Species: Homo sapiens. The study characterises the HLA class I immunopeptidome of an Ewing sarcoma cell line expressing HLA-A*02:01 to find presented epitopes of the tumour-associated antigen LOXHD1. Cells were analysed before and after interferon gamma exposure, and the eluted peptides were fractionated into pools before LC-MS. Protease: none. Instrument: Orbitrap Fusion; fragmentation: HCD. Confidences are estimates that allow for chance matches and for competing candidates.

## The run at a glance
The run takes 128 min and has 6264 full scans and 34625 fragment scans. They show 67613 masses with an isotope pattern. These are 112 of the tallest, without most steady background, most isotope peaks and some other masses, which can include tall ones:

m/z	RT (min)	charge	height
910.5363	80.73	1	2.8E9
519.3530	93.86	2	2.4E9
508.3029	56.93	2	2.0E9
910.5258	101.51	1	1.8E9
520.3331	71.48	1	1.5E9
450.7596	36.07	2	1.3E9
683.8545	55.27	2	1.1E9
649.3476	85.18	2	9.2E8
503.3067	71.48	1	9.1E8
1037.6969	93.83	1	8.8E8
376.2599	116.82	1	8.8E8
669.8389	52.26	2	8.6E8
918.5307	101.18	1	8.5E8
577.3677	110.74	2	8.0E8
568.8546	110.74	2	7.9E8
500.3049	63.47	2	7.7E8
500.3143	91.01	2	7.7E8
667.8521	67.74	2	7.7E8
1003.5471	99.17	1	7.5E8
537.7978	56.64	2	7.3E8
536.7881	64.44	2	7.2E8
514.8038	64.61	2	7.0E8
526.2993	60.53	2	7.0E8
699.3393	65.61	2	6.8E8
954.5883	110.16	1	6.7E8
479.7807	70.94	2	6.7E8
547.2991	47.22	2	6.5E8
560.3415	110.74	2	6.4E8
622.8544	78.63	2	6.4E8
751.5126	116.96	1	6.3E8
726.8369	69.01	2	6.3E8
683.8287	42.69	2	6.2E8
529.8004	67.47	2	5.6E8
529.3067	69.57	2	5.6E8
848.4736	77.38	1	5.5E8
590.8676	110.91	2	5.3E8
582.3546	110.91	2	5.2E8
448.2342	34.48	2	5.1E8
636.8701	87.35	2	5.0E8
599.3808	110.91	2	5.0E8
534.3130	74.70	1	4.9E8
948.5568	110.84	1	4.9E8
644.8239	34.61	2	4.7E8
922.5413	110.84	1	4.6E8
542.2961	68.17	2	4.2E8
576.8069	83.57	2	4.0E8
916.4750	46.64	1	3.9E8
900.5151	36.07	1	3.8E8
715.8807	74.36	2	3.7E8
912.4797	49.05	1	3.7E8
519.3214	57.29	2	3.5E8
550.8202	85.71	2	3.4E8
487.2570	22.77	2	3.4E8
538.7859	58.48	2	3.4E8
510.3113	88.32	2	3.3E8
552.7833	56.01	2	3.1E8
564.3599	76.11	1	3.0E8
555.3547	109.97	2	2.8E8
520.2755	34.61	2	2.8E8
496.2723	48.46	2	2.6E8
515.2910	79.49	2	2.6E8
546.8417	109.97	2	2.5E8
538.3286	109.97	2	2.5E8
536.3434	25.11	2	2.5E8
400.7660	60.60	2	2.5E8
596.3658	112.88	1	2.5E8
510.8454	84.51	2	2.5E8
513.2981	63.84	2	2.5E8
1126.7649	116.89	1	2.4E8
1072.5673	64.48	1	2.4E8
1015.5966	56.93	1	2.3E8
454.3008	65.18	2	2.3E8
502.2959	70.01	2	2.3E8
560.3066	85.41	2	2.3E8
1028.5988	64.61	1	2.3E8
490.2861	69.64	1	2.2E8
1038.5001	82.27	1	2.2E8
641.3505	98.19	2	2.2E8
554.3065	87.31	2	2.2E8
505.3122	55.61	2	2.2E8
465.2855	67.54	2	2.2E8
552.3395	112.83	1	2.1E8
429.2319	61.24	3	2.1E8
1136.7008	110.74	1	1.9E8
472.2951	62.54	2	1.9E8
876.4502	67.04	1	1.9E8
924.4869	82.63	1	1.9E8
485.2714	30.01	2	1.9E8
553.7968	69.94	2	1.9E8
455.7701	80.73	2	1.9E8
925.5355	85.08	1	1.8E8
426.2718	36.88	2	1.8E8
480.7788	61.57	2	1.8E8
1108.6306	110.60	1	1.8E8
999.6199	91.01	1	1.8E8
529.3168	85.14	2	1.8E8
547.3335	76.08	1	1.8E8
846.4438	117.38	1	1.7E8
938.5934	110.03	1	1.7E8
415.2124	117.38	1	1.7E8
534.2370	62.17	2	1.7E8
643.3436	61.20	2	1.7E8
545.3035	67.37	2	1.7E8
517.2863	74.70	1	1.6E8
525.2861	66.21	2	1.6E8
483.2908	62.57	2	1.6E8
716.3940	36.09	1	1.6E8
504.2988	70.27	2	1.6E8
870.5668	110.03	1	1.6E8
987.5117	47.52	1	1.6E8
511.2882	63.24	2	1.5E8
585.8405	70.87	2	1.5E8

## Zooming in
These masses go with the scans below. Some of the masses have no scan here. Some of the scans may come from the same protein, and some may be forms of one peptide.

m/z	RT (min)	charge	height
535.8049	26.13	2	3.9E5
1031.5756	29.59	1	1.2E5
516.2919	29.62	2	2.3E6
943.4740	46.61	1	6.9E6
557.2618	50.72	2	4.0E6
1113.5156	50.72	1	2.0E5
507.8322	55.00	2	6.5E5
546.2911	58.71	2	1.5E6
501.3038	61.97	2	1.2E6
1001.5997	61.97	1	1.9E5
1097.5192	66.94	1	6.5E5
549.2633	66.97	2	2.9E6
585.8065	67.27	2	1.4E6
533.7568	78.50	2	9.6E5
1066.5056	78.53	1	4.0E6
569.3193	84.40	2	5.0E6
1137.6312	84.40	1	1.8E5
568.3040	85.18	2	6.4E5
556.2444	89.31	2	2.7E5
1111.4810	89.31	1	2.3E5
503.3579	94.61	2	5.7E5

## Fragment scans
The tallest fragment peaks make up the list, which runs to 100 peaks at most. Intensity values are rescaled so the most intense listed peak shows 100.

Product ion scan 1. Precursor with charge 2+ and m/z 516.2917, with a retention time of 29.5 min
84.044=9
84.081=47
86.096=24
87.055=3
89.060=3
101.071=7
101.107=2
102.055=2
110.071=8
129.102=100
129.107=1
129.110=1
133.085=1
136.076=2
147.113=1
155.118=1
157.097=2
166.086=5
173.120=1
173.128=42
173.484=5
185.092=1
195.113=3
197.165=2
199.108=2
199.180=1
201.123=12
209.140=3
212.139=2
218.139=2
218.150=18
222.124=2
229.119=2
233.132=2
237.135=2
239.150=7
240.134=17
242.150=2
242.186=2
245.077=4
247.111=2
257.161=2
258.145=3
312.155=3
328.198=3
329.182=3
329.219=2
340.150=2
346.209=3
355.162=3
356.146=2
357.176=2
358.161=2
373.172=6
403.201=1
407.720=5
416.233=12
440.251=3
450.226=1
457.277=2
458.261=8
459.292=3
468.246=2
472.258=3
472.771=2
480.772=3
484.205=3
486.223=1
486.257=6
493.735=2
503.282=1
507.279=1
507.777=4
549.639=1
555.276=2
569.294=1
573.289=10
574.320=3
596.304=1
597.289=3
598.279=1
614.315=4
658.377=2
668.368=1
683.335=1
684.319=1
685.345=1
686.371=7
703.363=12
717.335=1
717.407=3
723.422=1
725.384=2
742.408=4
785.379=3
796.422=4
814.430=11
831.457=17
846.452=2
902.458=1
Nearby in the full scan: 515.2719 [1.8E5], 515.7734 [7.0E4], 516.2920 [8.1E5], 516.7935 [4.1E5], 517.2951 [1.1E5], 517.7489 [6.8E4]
Top candidate: SLKEDIQKA (firm, 99%)
Explained peaks:
imm. E-H2O: 84.044
imm. K-NH3: 84.081
imm. L/I: 86.096
imm. Q: 101.071
imm. K: 101.107
imm. E: 102.055
a2: 173.128
b2: 201.123
y2: 218.150
y3-H2O: 328.198
y3-NH3: 329.182
b3: 329.219
int. EDI-H2O: 340.150
y3: 346.209
int. KED-H2O: 355.162
int. DIQ: 357.176
int. EDI: 358.161
int. KED: 373.172
b7++: 407.720
y7++: 416.233
b4-H2O: 440.251
b4: 458.261
y4: 459.292
y8++: 472.771
int. EDIQ: 486.223
int. LKED: 486.257
precursor-NH3++: 507.777
b5-H2O: 555.276
b5: 573.289
y5: 574.320
a6: 658.377
b6-H2O: 668.368
y6-H2O: 685.345
b6: 686.371
y6: 703.363
b7-H2O: 796.422
b7: 814.430
y7: 831.457

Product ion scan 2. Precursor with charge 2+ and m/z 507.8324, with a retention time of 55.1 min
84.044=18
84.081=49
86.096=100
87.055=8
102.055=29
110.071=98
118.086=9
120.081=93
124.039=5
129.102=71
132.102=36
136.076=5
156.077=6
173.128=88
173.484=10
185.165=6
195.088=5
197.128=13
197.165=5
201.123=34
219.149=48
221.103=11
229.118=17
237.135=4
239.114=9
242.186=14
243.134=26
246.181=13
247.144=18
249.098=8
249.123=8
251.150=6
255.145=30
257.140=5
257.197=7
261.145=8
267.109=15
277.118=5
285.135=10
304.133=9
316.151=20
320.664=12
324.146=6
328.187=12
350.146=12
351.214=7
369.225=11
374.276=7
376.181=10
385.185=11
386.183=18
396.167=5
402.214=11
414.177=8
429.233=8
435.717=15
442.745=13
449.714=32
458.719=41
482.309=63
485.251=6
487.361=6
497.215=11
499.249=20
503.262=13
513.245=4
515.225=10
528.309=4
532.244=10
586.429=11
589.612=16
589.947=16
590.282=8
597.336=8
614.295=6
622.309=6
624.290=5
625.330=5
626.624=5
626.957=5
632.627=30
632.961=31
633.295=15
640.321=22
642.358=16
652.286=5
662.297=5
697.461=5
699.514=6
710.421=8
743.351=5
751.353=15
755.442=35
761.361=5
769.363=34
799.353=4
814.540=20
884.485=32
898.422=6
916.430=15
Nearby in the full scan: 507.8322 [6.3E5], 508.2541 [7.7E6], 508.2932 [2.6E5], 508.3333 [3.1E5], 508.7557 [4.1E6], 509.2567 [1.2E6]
Top candidate: SLDIVLKKV (good, 95%)
Explained peaks:
imm. K-NH3: 84.081
imm. L/I: 86.096
y1: 118.086
a2: 173.128
b2: 201.123
y2: 246.181
b3: 316.151
y3: 374.276
b4: 429.233
y4: 487.361
y5: 586.429
y6: 699.514
y7: 814.540
Further peaks fit a co-eluting peptide: VFEHTFHV (2+), giving b2 247.144, y2 255.145, y3 402.214, y4 503.262, b4 513.245, b5 614.295, y5 640.321, b6 761.361, y6 769.363, b7 898.422, y7 916.430

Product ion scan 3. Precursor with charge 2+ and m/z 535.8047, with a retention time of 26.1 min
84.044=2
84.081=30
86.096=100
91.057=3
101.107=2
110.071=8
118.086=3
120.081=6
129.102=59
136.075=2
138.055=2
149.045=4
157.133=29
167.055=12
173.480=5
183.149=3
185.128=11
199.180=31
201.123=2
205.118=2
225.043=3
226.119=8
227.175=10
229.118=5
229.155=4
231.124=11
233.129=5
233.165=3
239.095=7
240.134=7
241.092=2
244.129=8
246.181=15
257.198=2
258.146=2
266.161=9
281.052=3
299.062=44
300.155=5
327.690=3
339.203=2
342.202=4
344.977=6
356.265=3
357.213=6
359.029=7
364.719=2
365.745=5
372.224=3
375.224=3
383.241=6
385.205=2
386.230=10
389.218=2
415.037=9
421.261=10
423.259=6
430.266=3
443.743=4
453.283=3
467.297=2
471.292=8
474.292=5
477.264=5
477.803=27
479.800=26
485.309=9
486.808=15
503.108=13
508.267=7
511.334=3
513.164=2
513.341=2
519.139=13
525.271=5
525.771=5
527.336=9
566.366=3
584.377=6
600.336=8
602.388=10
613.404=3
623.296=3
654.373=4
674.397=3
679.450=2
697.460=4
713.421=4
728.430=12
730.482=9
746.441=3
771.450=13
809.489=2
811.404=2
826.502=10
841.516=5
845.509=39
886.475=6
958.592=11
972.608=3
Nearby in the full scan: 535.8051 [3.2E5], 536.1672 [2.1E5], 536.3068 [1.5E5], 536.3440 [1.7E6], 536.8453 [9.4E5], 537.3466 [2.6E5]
Top candidate: ALDPYKHKV (firm, 99%)
Explained peaks:
imm. K-NH3: 84.081
imm. L/I: 86.096
imm. K: 101.107
imm. H: 110.071
y1: 118.086
imm. Y: 136.075
a2: 157.133
b2: 185.128
y2-NH3: 229.155
y2: 246.181
b3: 300.155
y3: 383.241
y6++: 386.230
int. PYK: 389.218
y7++: 443.743
b8++: 477.264
y4: 511.334
int. PYKHK: 654.373
y5: 674.397
y6: 771.450
y7: 886.475
Further peaks fit a co-eluting peptide: ILDKKVEKV (2+), giving b2 227.175, b3 342.202, y3 375.224, y4 474.292, y5 602.388, b6 697.460, y6 730.482, b7 826.502, y7 845.509, y8 958.592

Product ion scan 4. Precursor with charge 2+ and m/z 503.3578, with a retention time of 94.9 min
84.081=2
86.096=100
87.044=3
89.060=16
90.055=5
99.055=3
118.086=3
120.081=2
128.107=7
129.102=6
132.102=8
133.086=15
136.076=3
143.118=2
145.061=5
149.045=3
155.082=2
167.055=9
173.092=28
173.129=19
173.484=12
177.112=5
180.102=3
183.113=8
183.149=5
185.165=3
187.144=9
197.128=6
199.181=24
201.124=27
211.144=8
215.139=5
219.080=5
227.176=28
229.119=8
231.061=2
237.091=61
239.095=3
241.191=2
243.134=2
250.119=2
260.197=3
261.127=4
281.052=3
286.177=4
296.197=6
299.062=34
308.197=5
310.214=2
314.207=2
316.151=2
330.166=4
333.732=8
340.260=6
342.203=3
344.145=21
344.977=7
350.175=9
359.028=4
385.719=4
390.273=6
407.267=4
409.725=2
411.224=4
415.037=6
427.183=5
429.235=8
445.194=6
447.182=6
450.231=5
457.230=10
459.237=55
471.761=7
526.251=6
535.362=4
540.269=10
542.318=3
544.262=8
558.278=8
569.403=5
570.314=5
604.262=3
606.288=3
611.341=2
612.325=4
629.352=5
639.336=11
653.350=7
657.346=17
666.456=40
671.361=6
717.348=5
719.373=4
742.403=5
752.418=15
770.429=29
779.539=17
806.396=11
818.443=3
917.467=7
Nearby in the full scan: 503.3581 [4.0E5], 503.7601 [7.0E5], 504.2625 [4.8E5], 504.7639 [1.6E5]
Top candidate: LLLPPIVKL (good, 95%)
Explained peaks:
imm. K-NH3: 84.081
imm. L/I: 86.096
y1: 132.102
a2: 199.181
b2: 227.176
y2: 260.197
int. LPP: 308.197
int. PIV: 310.214
y6++: 333.732
b3: 340.260
y7++: 390.273
int. PPIV: 407.267
int. PPIVK: 535.362
y5: 569.403
y6: 666.456
y7: 779.539
Further peaks fit a co-eluting peptide: VTLDDLIM[+15.9949]A (2+), giving y1 90.055, b2 201.124, y2 237.091, b3 314.207, y3 350.175, b4 429.235, b5 544.262, b6 657.346, b7 770.429, y7 806.396, b8 917.467

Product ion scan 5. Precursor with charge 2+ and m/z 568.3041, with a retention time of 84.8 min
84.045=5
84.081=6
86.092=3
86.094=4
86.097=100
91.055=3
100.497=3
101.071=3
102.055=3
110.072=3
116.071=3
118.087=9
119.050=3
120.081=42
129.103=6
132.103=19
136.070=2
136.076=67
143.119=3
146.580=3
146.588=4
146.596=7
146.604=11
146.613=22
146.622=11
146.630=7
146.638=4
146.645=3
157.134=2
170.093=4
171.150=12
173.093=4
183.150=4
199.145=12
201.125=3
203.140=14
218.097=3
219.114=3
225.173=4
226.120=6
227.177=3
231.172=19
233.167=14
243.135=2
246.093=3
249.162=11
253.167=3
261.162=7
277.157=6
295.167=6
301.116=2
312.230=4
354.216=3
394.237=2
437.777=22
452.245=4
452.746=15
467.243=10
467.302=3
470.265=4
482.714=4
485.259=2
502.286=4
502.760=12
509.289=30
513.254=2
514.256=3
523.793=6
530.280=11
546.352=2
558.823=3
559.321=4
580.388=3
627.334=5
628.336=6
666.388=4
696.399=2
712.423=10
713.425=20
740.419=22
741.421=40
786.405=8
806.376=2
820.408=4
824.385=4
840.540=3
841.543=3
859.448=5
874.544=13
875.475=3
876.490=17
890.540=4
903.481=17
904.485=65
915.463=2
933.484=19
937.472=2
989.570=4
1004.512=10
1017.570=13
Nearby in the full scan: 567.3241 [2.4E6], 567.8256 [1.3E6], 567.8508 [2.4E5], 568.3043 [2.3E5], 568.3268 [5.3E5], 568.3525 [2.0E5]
Top candidate: VVISSDGQFAL (firm, 99%)
Explained peaks:
imm. Q-NH3: 84.045
imm. L/I: 86.097
imm. Q: 101.071
imm. F: 120.081
y1: 132.103
a2: 171.150
b2: 199.145
y2: 203.140
int. DGQ: 301.116
b3: 312.230
b8: 786.405
y8-H2O: 806.376
y8: 824.385
b9-H2O: 915.463
y9: 937.472
b10: 1004.512
Further peaks fit a co-eluting peptide: RLMEPIYLV (2+), giving y1 118.087, y2 231.172, y3 394.237, b4 530.280, b5 627.334, b6 740.419, b7 903.481

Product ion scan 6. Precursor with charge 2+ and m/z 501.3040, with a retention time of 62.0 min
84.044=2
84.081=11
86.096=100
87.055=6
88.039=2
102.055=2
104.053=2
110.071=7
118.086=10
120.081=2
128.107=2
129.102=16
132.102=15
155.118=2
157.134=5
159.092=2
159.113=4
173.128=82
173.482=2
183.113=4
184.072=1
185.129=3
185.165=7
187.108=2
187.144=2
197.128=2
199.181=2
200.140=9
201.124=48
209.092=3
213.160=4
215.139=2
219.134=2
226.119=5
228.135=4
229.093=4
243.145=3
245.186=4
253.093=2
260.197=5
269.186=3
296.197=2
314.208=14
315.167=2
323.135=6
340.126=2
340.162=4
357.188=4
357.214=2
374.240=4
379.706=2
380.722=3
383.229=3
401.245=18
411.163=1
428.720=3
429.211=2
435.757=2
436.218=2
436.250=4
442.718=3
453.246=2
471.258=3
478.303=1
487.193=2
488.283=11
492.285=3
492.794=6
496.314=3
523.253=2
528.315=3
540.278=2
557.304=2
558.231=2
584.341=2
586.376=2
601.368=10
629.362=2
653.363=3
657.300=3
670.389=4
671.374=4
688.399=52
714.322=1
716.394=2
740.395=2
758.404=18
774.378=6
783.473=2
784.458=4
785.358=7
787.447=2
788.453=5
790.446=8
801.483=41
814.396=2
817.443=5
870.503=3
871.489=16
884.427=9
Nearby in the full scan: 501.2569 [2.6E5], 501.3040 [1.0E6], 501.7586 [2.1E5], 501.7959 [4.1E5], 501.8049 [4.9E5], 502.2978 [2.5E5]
Top candidate: SLISINNKL (firm, 99%)
Explained peaks:
imm. K-NH3: 84.081
imm. L/I: 86.096
imm. N: 87.055
y1: 132.102
a2: 173.128
b2-H2O: 183.113
int. IN-CO: 200.140
b2: 201.124
int. IN: 228.135
int. NN: 229.093
int. NK: 243.145
y2: 260.197
b3-H2O: 296.197
b3: 314.208
int. SIN: 315.167
int. NNK: 357.188
y3-NH3: 357.214
y3: 374.240
b4-H2O: 383.229
int. SINN: 429.211
b8++: 435.757
y4-NH3: 471.258
y4: 488.283
precursor-NH3++: 492.794
b5-H2O: 496.314
y5-NH3: 584.341
y5: 601.368
y6-H2O: 670.389
y6-NH3: 671.374
y6: 688.399
y7-H2O: 783.473
y7-NH3: 784.458
y7: 801.483
b8: 870.503
Further peaks fit a co-eluting peptide: KVNSVTELL (2+), giving y2 245.186, b5 528.315, b6 629.362, b7 758.404, b8 871.489

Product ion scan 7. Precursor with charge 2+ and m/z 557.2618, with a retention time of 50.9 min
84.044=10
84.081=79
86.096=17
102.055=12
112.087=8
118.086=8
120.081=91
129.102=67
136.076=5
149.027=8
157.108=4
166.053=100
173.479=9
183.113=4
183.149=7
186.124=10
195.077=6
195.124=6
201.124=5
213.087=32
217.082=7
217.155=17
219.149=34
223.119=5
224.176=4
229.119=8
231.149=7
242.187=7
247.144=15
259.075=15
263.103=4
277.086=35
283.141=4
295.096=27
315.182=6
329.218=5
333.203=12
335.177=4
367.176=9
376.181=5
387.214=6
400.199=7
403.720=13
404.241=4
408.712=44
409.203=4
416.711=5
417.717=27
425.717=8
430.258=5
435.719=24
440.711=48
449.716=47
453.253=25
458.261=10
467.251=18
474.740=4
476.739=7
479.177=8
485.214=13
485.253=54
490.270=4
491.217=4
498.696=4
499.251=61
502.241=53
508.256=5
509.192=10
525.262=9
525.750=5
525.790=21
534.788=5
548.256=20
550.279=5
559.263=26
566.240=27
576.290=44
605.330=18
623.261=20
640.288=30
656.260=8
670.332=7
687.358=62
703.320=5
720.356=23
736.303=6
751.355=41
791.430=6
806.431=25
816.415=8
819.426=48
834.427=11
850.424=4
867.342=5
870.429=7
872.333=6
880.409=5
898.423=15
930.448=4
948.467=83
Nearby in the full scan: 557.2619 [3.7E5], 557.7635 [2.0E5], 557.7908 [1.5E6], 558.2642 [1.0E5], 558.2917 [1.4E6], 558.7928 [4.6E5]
Top candidate: KLSEFDVEM[+15.9949] (firm, 99%)
Explained peaks:
imm. E-H2O: 84.044
imm. K-NH3: 84.081
imm. L/I: 86.096
imm. E: 102.055
imm. F: 120.081
y1: 166.053
b2-H2O: 224.176
b2: 242.187
y2-H2O: 277.086
y2: 295.096
b3: 329.218
b4: 458.261
b8++: 474.740
int. SEFD: 479.177
int. EFDV: 491.217
y4: 509.192
precursor-CH4SO++: 525.262
precursor-H2O++: 548.256
b5: 605.330
y5: 656.260
b6: 720.356
a7: 791.430
b7: 819.426
y7: 872.333
b8-H2O: 930.448
b8: 948.467
Further peaks fit a co-eluting peptide: RM[+15.9949]FDGKFVV (2+), giving y1 118.086, y2 217.155, b4 566.240, b5 623.261, b6 751.355, b7 898.423

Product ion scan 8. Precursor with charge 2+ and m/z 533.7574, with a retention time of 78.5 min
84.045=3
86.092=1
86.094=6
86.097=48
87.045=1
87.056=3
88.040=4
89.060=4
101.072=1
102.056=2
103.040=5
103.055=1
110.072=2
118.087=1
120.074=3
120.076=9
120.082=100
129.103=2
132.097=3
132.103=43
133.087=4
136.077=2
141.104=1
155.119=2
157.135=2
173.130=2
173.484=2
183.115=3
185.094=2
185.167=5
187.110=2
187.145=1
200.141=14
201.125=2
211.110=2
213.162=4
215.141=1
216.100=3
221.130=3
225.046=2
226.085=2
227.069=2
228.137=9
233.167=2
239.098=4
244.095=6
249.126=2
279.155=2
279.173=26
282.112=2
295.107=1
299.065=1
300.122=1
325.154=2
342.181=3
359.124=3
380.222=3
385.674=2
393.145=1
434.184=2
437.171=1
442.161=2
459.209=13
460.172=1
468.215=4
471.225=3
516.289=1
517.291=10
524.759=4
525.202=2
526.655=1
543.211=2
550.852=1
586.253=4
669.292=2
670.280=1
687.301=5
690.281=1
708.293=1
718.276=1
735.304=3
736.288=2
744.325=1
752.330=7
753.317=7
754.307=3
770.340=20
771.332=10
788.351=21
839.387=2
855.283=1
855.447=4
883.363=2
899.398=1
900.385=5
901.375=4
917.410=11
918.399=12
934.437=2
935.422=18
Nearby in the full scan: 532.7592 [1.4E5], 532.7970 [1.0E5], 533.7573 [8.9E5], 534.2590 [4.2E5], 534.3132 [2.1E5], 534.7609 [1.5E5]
Top candidate: NLNEDTTFL (firm, 99%)
Explained peaks:
imm. E-H2O: 84.045
imm. L/I: 86.097
a1: 87.056
imm. D: 88.040
imm. E: 102.056
imm. F: 120.082
y1: 132.103
a2: 200.141
b2-NH3: 211.110
int. NE-CO: 216.100
int. TF-CO: 221.130
int. NE-H2O: 226.085
b2: 228.137
int. NE: 244.095
int. TF: 249.126
y2: 279.173
b3-NH3: 325.154
b3: 342.181
int. NED: 359.124
y3: 380.222
int. NEDT: 460.172
b4: 471.225
precursor-H2O++: 524.759
b5: 586.253
b6-H2O: 669.292
b6-NH3: 670.280
b6: 687.301
b7-H2O: 770.340
b7-NH3: 771.332
b7: 788.351
y7: 839.387
b8-H2O: 917.410
b8-NH3: 918.399
b8: 935.422

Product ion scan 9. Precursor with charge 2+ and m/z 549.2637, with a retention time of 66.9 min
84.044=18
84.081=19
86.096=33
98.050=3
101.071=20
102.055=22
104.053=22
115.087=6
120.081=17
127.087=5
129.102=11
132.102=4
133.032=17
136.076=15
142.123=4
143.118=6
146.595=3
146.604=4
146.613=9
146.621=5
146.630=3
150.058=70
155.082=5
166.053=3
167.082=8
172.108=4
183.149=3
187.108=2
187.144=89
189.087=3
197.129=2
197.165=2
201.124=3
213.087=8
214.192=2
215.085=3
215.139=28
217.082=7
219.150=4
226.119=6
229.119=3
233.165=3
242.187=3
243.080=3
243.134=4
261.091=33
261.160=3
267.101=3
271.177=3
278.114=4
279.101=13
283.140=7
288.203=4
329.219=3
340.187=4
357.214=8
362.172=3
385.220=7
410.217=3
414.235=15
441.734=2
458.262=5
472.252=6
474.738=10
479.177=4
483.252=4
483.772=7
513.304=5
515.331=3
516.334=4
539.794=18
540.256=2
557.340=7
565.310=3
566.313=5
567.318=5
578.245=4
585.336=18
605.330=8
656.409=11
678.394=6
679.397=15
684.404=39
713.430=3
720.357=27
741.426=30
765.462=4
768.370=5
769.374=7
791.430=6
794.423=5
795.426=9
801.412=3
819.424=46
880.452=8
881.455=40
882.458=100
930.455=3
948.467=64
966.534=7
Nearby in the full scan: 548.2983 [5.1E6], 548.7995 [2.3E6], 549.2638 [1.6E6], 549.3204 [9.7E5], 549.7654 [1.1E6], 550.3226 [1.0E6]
Against scan 7, this peptide measures about 16.00 Da lighter. The peaks in common include scan 7's b2, b3, b4, b5, b6, b7, b8 and b8++. Moved by the same mass: scan 7's y1 to 150.058, y2 to 279.101.
Top candidate: KLSEFDVEM (firm, 99%)
Explained peaks:
imm. E-H2O: 84.044
imm. K-NH3: 84.081
imm. L/I: 86.096
imm. E: 102.055
imm. M: 104.053
imm. F: 120.081
y1: 150.058
a2: 214.192
b2: 242.187
y2-H2O: 261.091
y2: 279.101
b3: 329.219
int. FDV: 362.172
b7++: 410.217
b4: 458.262
b8++: 474.738
int. SEFD: 479.177
precursor-H2O++: 540.256
b5: 605.330
b6: 720.357
a7: 791.430
b7-H2O: 801.412
b7: 819.424
b8-H2O: 930.455
b8: 948.467
Further peaks fit a co-eluting peptide: RLDSIVGPQL (2+), giving y1 132.102, y3 357.214, b3 385.220, y4 414.235, b4 472.252, y5 513.304, b5 585.336, b6 684.404, b7 741.426, b9 966.534

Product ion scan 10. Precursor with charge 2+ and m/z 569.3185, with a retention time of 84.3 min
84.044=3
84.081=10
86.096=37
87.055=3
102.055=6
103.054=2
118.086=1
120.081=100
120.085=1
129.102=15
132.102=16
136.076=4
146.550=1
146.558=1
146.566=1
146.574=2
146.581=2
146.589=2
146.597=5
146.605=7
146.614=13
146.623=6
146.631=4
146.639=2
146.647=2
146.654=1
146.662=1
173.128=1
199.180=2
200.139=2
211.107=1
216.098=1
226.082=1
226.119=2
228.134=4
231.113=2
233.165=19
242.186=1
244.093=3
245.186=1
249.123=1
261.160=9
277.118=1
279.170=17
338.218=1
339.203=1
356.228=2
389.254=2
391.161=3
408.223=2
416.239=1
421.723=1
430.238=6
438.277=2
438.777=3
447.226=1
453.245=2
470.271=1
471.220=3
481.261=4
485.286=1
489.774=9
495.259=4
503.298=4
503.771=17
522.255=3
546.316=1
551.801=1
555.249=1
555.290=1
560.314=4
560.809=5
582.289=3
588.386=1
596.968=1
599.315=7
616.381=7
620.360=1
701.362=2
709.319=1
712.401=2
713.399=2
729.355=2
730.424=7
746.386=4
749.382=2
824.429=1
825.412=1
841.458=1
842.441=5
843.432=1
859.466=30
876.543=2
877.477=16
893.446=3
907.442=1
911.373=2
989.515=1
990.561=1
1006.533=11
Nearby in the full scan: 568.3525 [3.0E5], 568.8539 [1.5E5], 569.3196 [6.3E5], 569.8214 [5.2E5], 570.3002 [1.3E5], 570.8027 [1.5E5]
Top candidate: FLKNLNEFL (firm, 99%)
Explained peaks:
imm. E-H2O: 84.044
imm. K-NH3: 84.081
imm. L/I: 86.096
imm. N: 87.055
imm. E: 102.055
imm. F: 120.081
y1: 132.102
int. NL-CO: 200.139
int. NE-CO: 216.098
int. NE-H2O: 226.082
int. NL: 228.134
a2: 233.165
int. LK: 242.186
int. NE: 244.093
int. EF-CO: 249.123
b2: 261.160
int. EF: 277.118
y2: 279.170
int. LKN: 356.228
b3: 389.254
int. NEF: 391.161
b7-NH3++: 421.723
b7++: 430.238
int. KNLN: 470.271
int. NLNE: 471.220
b4-H2O: 485.286
b8-NH3++: 495.259
b4: 503.298
b8++: 503.771
y4: 522.255
precursor-H2O++: 560.314
precursor-NH3++: 560.809
a5: 588.386
b5: 616.381
b6-NH3: 713.399
b6: 730.424
y6: 749.382
b7-H2O: 841.458
b7-NH3: 842.441
b7: 859.466
y7: 877.477
b8-NH3: 989.515
y8: 990.561
b8: 1006.533

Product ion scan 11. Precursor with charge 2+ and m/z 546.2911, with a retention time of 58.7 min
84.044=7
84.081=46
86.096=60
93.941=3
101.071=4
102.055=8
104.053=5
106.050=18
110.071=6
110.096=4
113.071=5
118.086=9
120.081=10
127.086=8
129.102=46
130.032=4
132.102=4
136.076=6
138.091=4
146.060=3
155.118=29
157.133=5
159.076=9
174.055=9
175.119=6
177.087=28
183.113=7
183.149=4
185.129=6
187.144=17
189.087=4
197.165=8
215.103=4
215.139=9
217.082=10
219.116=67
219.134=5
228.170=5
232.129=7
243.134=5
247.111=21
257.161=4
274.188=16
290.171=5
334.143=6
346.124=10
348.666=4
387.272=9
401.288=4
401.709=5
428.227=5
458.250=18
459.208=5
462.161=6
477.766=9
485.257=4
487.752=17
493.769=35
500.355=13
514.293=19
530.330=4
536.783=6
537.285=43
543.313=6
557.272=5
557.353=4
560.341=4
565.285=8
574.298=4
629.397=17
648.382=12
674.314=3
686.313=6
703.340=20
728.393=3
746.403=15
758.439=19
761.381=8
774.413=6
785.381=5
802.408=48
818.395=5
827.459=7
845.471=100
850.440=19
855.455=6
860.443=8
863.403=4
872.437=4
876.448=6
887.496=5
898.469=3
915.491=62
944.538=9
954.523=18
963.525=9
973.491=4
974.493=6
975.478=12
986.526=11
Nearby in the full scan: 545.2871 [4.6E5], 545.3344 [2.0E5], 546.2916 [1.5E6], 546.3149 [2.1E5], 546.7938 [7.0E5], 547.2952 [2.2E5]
Top candidate: M[+15.9949]VSEELIRV (firm, 99%)
Explained peaks:
imm. E-H2O: 84.044
imm. L/I: 86.096
imm. E: 102.055
imm. M: 104.053
y1: 118.086
b2-CH4SO: 183.113
a2: 219.116
b2: 247.111
y2-NH3: 257.161
y2: 274.188
b3: 334.143
int. SEE: 346.124
y3: 387.272
int. SEEL: 459.208
int. EELI: 485.257
b8++: 487.752
y4: 500.355
precursor-CH4SO++: 514.293
precursor-H2O++: 537.285
y5: 629.397
y6: 758.439
b7: 818.395
y7-H2O: 827.459
y7: 845.471
y8: 944.538
b8: 974.493

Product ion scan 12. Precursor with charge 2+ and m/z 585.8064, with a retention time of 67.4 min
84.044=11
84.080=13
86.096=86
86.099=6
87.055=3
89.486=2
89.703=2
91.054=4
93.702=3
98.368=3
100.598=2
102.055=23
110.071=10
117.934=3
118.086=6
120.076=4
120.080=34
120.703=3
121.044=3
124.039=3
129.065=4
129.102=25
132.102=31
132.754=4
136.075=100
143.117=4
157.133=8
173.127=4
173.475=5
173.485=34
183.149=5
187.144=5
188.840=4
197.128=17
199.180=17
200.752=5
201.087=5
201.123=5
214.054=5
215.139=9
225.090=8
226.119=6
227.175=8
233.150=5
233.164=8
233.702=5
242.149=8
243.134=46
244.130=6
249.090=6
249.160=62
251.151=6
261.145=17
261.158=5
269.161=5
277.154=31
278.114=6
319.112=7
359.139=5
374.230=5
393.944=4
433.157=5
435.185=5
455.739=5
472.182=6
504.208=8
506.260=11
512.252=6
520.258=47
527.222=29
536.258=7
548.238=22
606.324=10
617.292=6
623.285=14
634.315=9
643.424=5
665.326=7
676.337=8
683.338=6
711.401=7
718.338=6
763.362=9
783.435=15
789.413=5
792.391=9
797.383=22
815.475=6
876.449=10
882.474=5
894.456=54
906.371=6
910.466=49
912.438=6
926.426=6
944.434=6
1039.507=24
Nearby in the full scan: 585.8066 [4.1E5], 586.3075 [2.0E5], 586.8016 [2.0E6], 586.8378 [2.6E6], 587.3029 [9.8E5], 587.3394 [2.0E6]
Top candidate: YIDKYNIEL (firm, 98%)
Explained peaks:
imm. E-H2O: 84.044
imm. K-NH3: 84.080
imm. L/I: 86.096
imm. N: 87.055
imm. E: 102.055
y1: 132.102
imm. Y: 136.075
y2-H2O: 243.134
int. DK: 244.130
a2: 249.160
y2: 261.145
b2: 277.154
int. YN: 278.114
y3: 374.230
b7++: 455.739
b8++: 520.258
b5-H2O: 665.326
b5: 683.338
b6: 797.383
y7-H2O: 876.449
a7: 882.474
y7: 894.456
b7: 910.466
b8: 1039.507

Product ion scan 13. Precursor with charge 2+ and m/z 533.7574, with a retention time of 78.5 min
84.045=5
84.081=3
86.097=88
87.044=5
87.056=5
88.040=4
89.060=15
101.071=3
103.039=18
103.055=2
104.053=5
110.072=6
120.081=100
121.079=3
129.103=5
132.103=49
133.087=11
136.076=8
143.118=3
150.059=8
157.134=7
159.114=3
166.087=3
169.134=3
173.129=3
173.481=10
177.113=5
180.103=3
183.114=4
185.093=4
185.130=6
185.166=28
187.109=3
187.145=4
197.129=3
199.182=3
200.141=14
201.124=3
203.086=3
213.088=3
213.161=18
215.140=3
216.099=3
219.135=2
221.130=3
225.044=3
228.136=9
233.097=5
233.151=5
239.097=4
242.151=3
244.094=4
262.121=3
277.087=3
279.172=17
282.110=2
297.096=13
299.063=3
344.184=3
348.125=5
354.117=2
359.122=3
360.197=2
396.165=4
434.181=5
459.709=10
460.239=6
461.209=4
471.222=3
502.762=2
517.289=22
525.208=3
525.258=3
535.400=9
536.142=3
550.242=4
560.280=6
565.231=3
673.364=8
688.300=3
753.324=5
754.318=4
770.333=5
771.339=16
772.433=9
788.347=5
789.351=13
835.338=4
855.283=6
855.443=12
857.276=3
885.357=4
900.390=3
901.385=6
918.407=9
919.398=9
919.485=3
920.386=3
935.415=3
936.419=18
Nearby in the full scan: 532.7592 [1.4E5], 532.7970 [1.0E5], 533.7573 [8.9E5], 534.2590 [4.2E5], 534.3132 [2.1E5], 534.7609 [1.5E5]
The same precursor as scan 8 and at about the same time. Shared peaks include that scan's b2, b4, b7, b8, y1 and y2.
Top candidate: NLNEDTTFL (good, 85%)
Explained peaks:
imm. E-H2O: 84.045
imm. L/I: 86.097
a1: 87.056
imm. D: 88.040
imm. F: 120.081
y1: 132.103
a2: 200.141
b2: 228.136
y2: 279.172
int. NED: 359.122
b4: 471.222
b7-H2O: 770.333
b7: 788.347
b8: 935.415

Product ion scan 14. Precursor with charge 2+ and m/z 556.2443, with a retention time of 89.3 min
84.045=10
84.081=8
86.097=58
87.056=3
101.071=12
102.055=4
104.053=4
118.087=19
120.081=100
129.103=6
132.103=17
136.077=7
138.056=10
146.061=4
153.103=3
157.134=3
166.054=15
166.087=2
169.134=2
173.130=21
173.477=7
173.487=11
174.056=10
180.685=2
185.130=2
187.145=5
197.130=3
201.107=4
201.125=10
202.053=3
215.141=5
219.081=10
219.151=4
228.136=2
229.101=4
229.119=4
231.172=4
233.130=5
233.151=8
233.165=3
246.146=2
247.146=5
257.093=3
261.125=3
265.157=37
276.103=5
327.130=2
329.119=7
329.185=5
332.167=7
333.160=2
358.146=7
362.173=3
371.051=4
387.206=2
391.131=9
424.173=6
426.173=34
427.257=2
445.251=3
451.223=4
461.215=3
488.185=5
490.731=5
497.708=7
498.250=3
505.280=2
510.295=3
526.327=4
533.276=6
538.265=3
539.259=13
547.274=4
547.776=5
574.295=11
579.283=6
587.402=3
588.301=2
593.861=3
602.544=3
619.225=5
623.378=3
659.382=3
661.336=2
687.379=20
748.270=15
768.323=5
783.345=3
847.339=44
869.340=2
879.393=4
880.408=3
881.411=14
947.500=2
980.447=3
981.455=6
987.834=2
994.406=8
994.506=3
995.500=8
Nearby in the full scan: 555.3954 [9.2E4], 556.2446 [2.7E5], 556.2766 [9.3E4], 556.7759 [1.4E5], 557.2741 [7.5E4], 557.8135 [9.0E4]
Top candidate: M[+15.9949]QDPMEVFV (firm, 99%)
Explained peaks:
imm. E-H2O: 84.045
imm. Q: 101.071
imm. E: 102.055
imm. M: 104.053
y1: 118.087
imm. F: 120.081
y2-H2O: 247.146
y2: 265.157
b2: 276.103
b3-CH4SO: 327.130
int. PME: 358.146
b3: 391.131
b4: 488.185
b5: 619.225
b6: 748.270
b7-CH4SO: 783.345
b7: 847.339
b8: 994.406

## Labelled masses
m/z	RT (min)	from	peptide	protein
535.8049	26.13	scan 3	ALDPYKHKV	MTOR
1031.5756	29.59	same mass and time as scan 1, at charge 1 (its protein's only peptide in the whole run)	SLKEDIQKA	ALG13 (rests on one peptide)
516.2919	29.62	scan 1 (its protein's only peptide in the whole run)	SLKEDIQKA	ALG13 (rests on one peptide)
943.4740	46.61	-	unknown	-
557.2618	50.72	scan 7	KLSEFDVEM[+15.9949]	THOP1
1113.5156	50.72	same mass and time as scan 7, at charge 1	KLSEFDVEM[+15.9949]	THOP1
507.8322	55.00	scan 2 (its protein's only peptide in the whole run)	SLDIVLKKV	PICK1 (rests on one peptide)
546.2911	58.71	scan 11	M[+15.9949]VSEELIRV	MTOR
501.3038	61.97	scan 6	SLISINNKL	MTOR
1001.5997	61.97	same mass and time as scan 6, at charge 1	SLISINNKL	MTOR
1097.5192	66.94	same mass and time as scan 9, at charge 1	KLSEFDVEM	THOP1
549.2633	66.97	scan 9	KLSEFDVEM	THOP1
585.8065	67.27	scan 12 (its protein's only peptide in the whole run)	YIDKYNIEL	CSNK2A1 (or a close relative) (rests on one peptide)
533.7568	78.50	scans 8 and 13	NLNEDTTFL	THOP1
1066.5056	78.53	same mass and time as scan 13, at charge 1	NLNEDTTFL	THOP1
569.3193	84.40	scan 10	FLKNLNEFL	PNMA8A
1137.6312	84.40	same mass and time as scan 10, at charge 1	FLKNLNEFL	PNMA8A
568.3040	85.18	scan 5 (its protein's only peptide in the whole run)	VVISSDGQFAL	RACK1 (rests on one peptide)
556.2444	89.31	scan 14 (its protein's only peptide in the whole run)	M[+15.9949]QDPMEVFV	DDX39A (rests on one peptide)
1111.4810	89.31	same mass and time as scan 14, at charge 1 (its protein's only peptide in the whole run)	M[+15.9949]QDPMEVFV	DDX39A (rests on one peptide)
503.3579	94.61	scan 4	LLLPPIVKL	MTOR

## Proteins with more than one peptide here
- Scans 3, 4, 6 and 11: 4 peptides of Serine/threonine-protein kinase mTOR (MTOR, P42345). These scans cover residues 893-901, 1113-1121, 1415-1423 and 2011-2019 of its 2549 residues.
- Scans 7, 8, 9 and 13: 2 peptides of Thimet oligopeptidase (THOP1, P52888). These scans cover residues 104-112 and 181-189 of its 689 residues.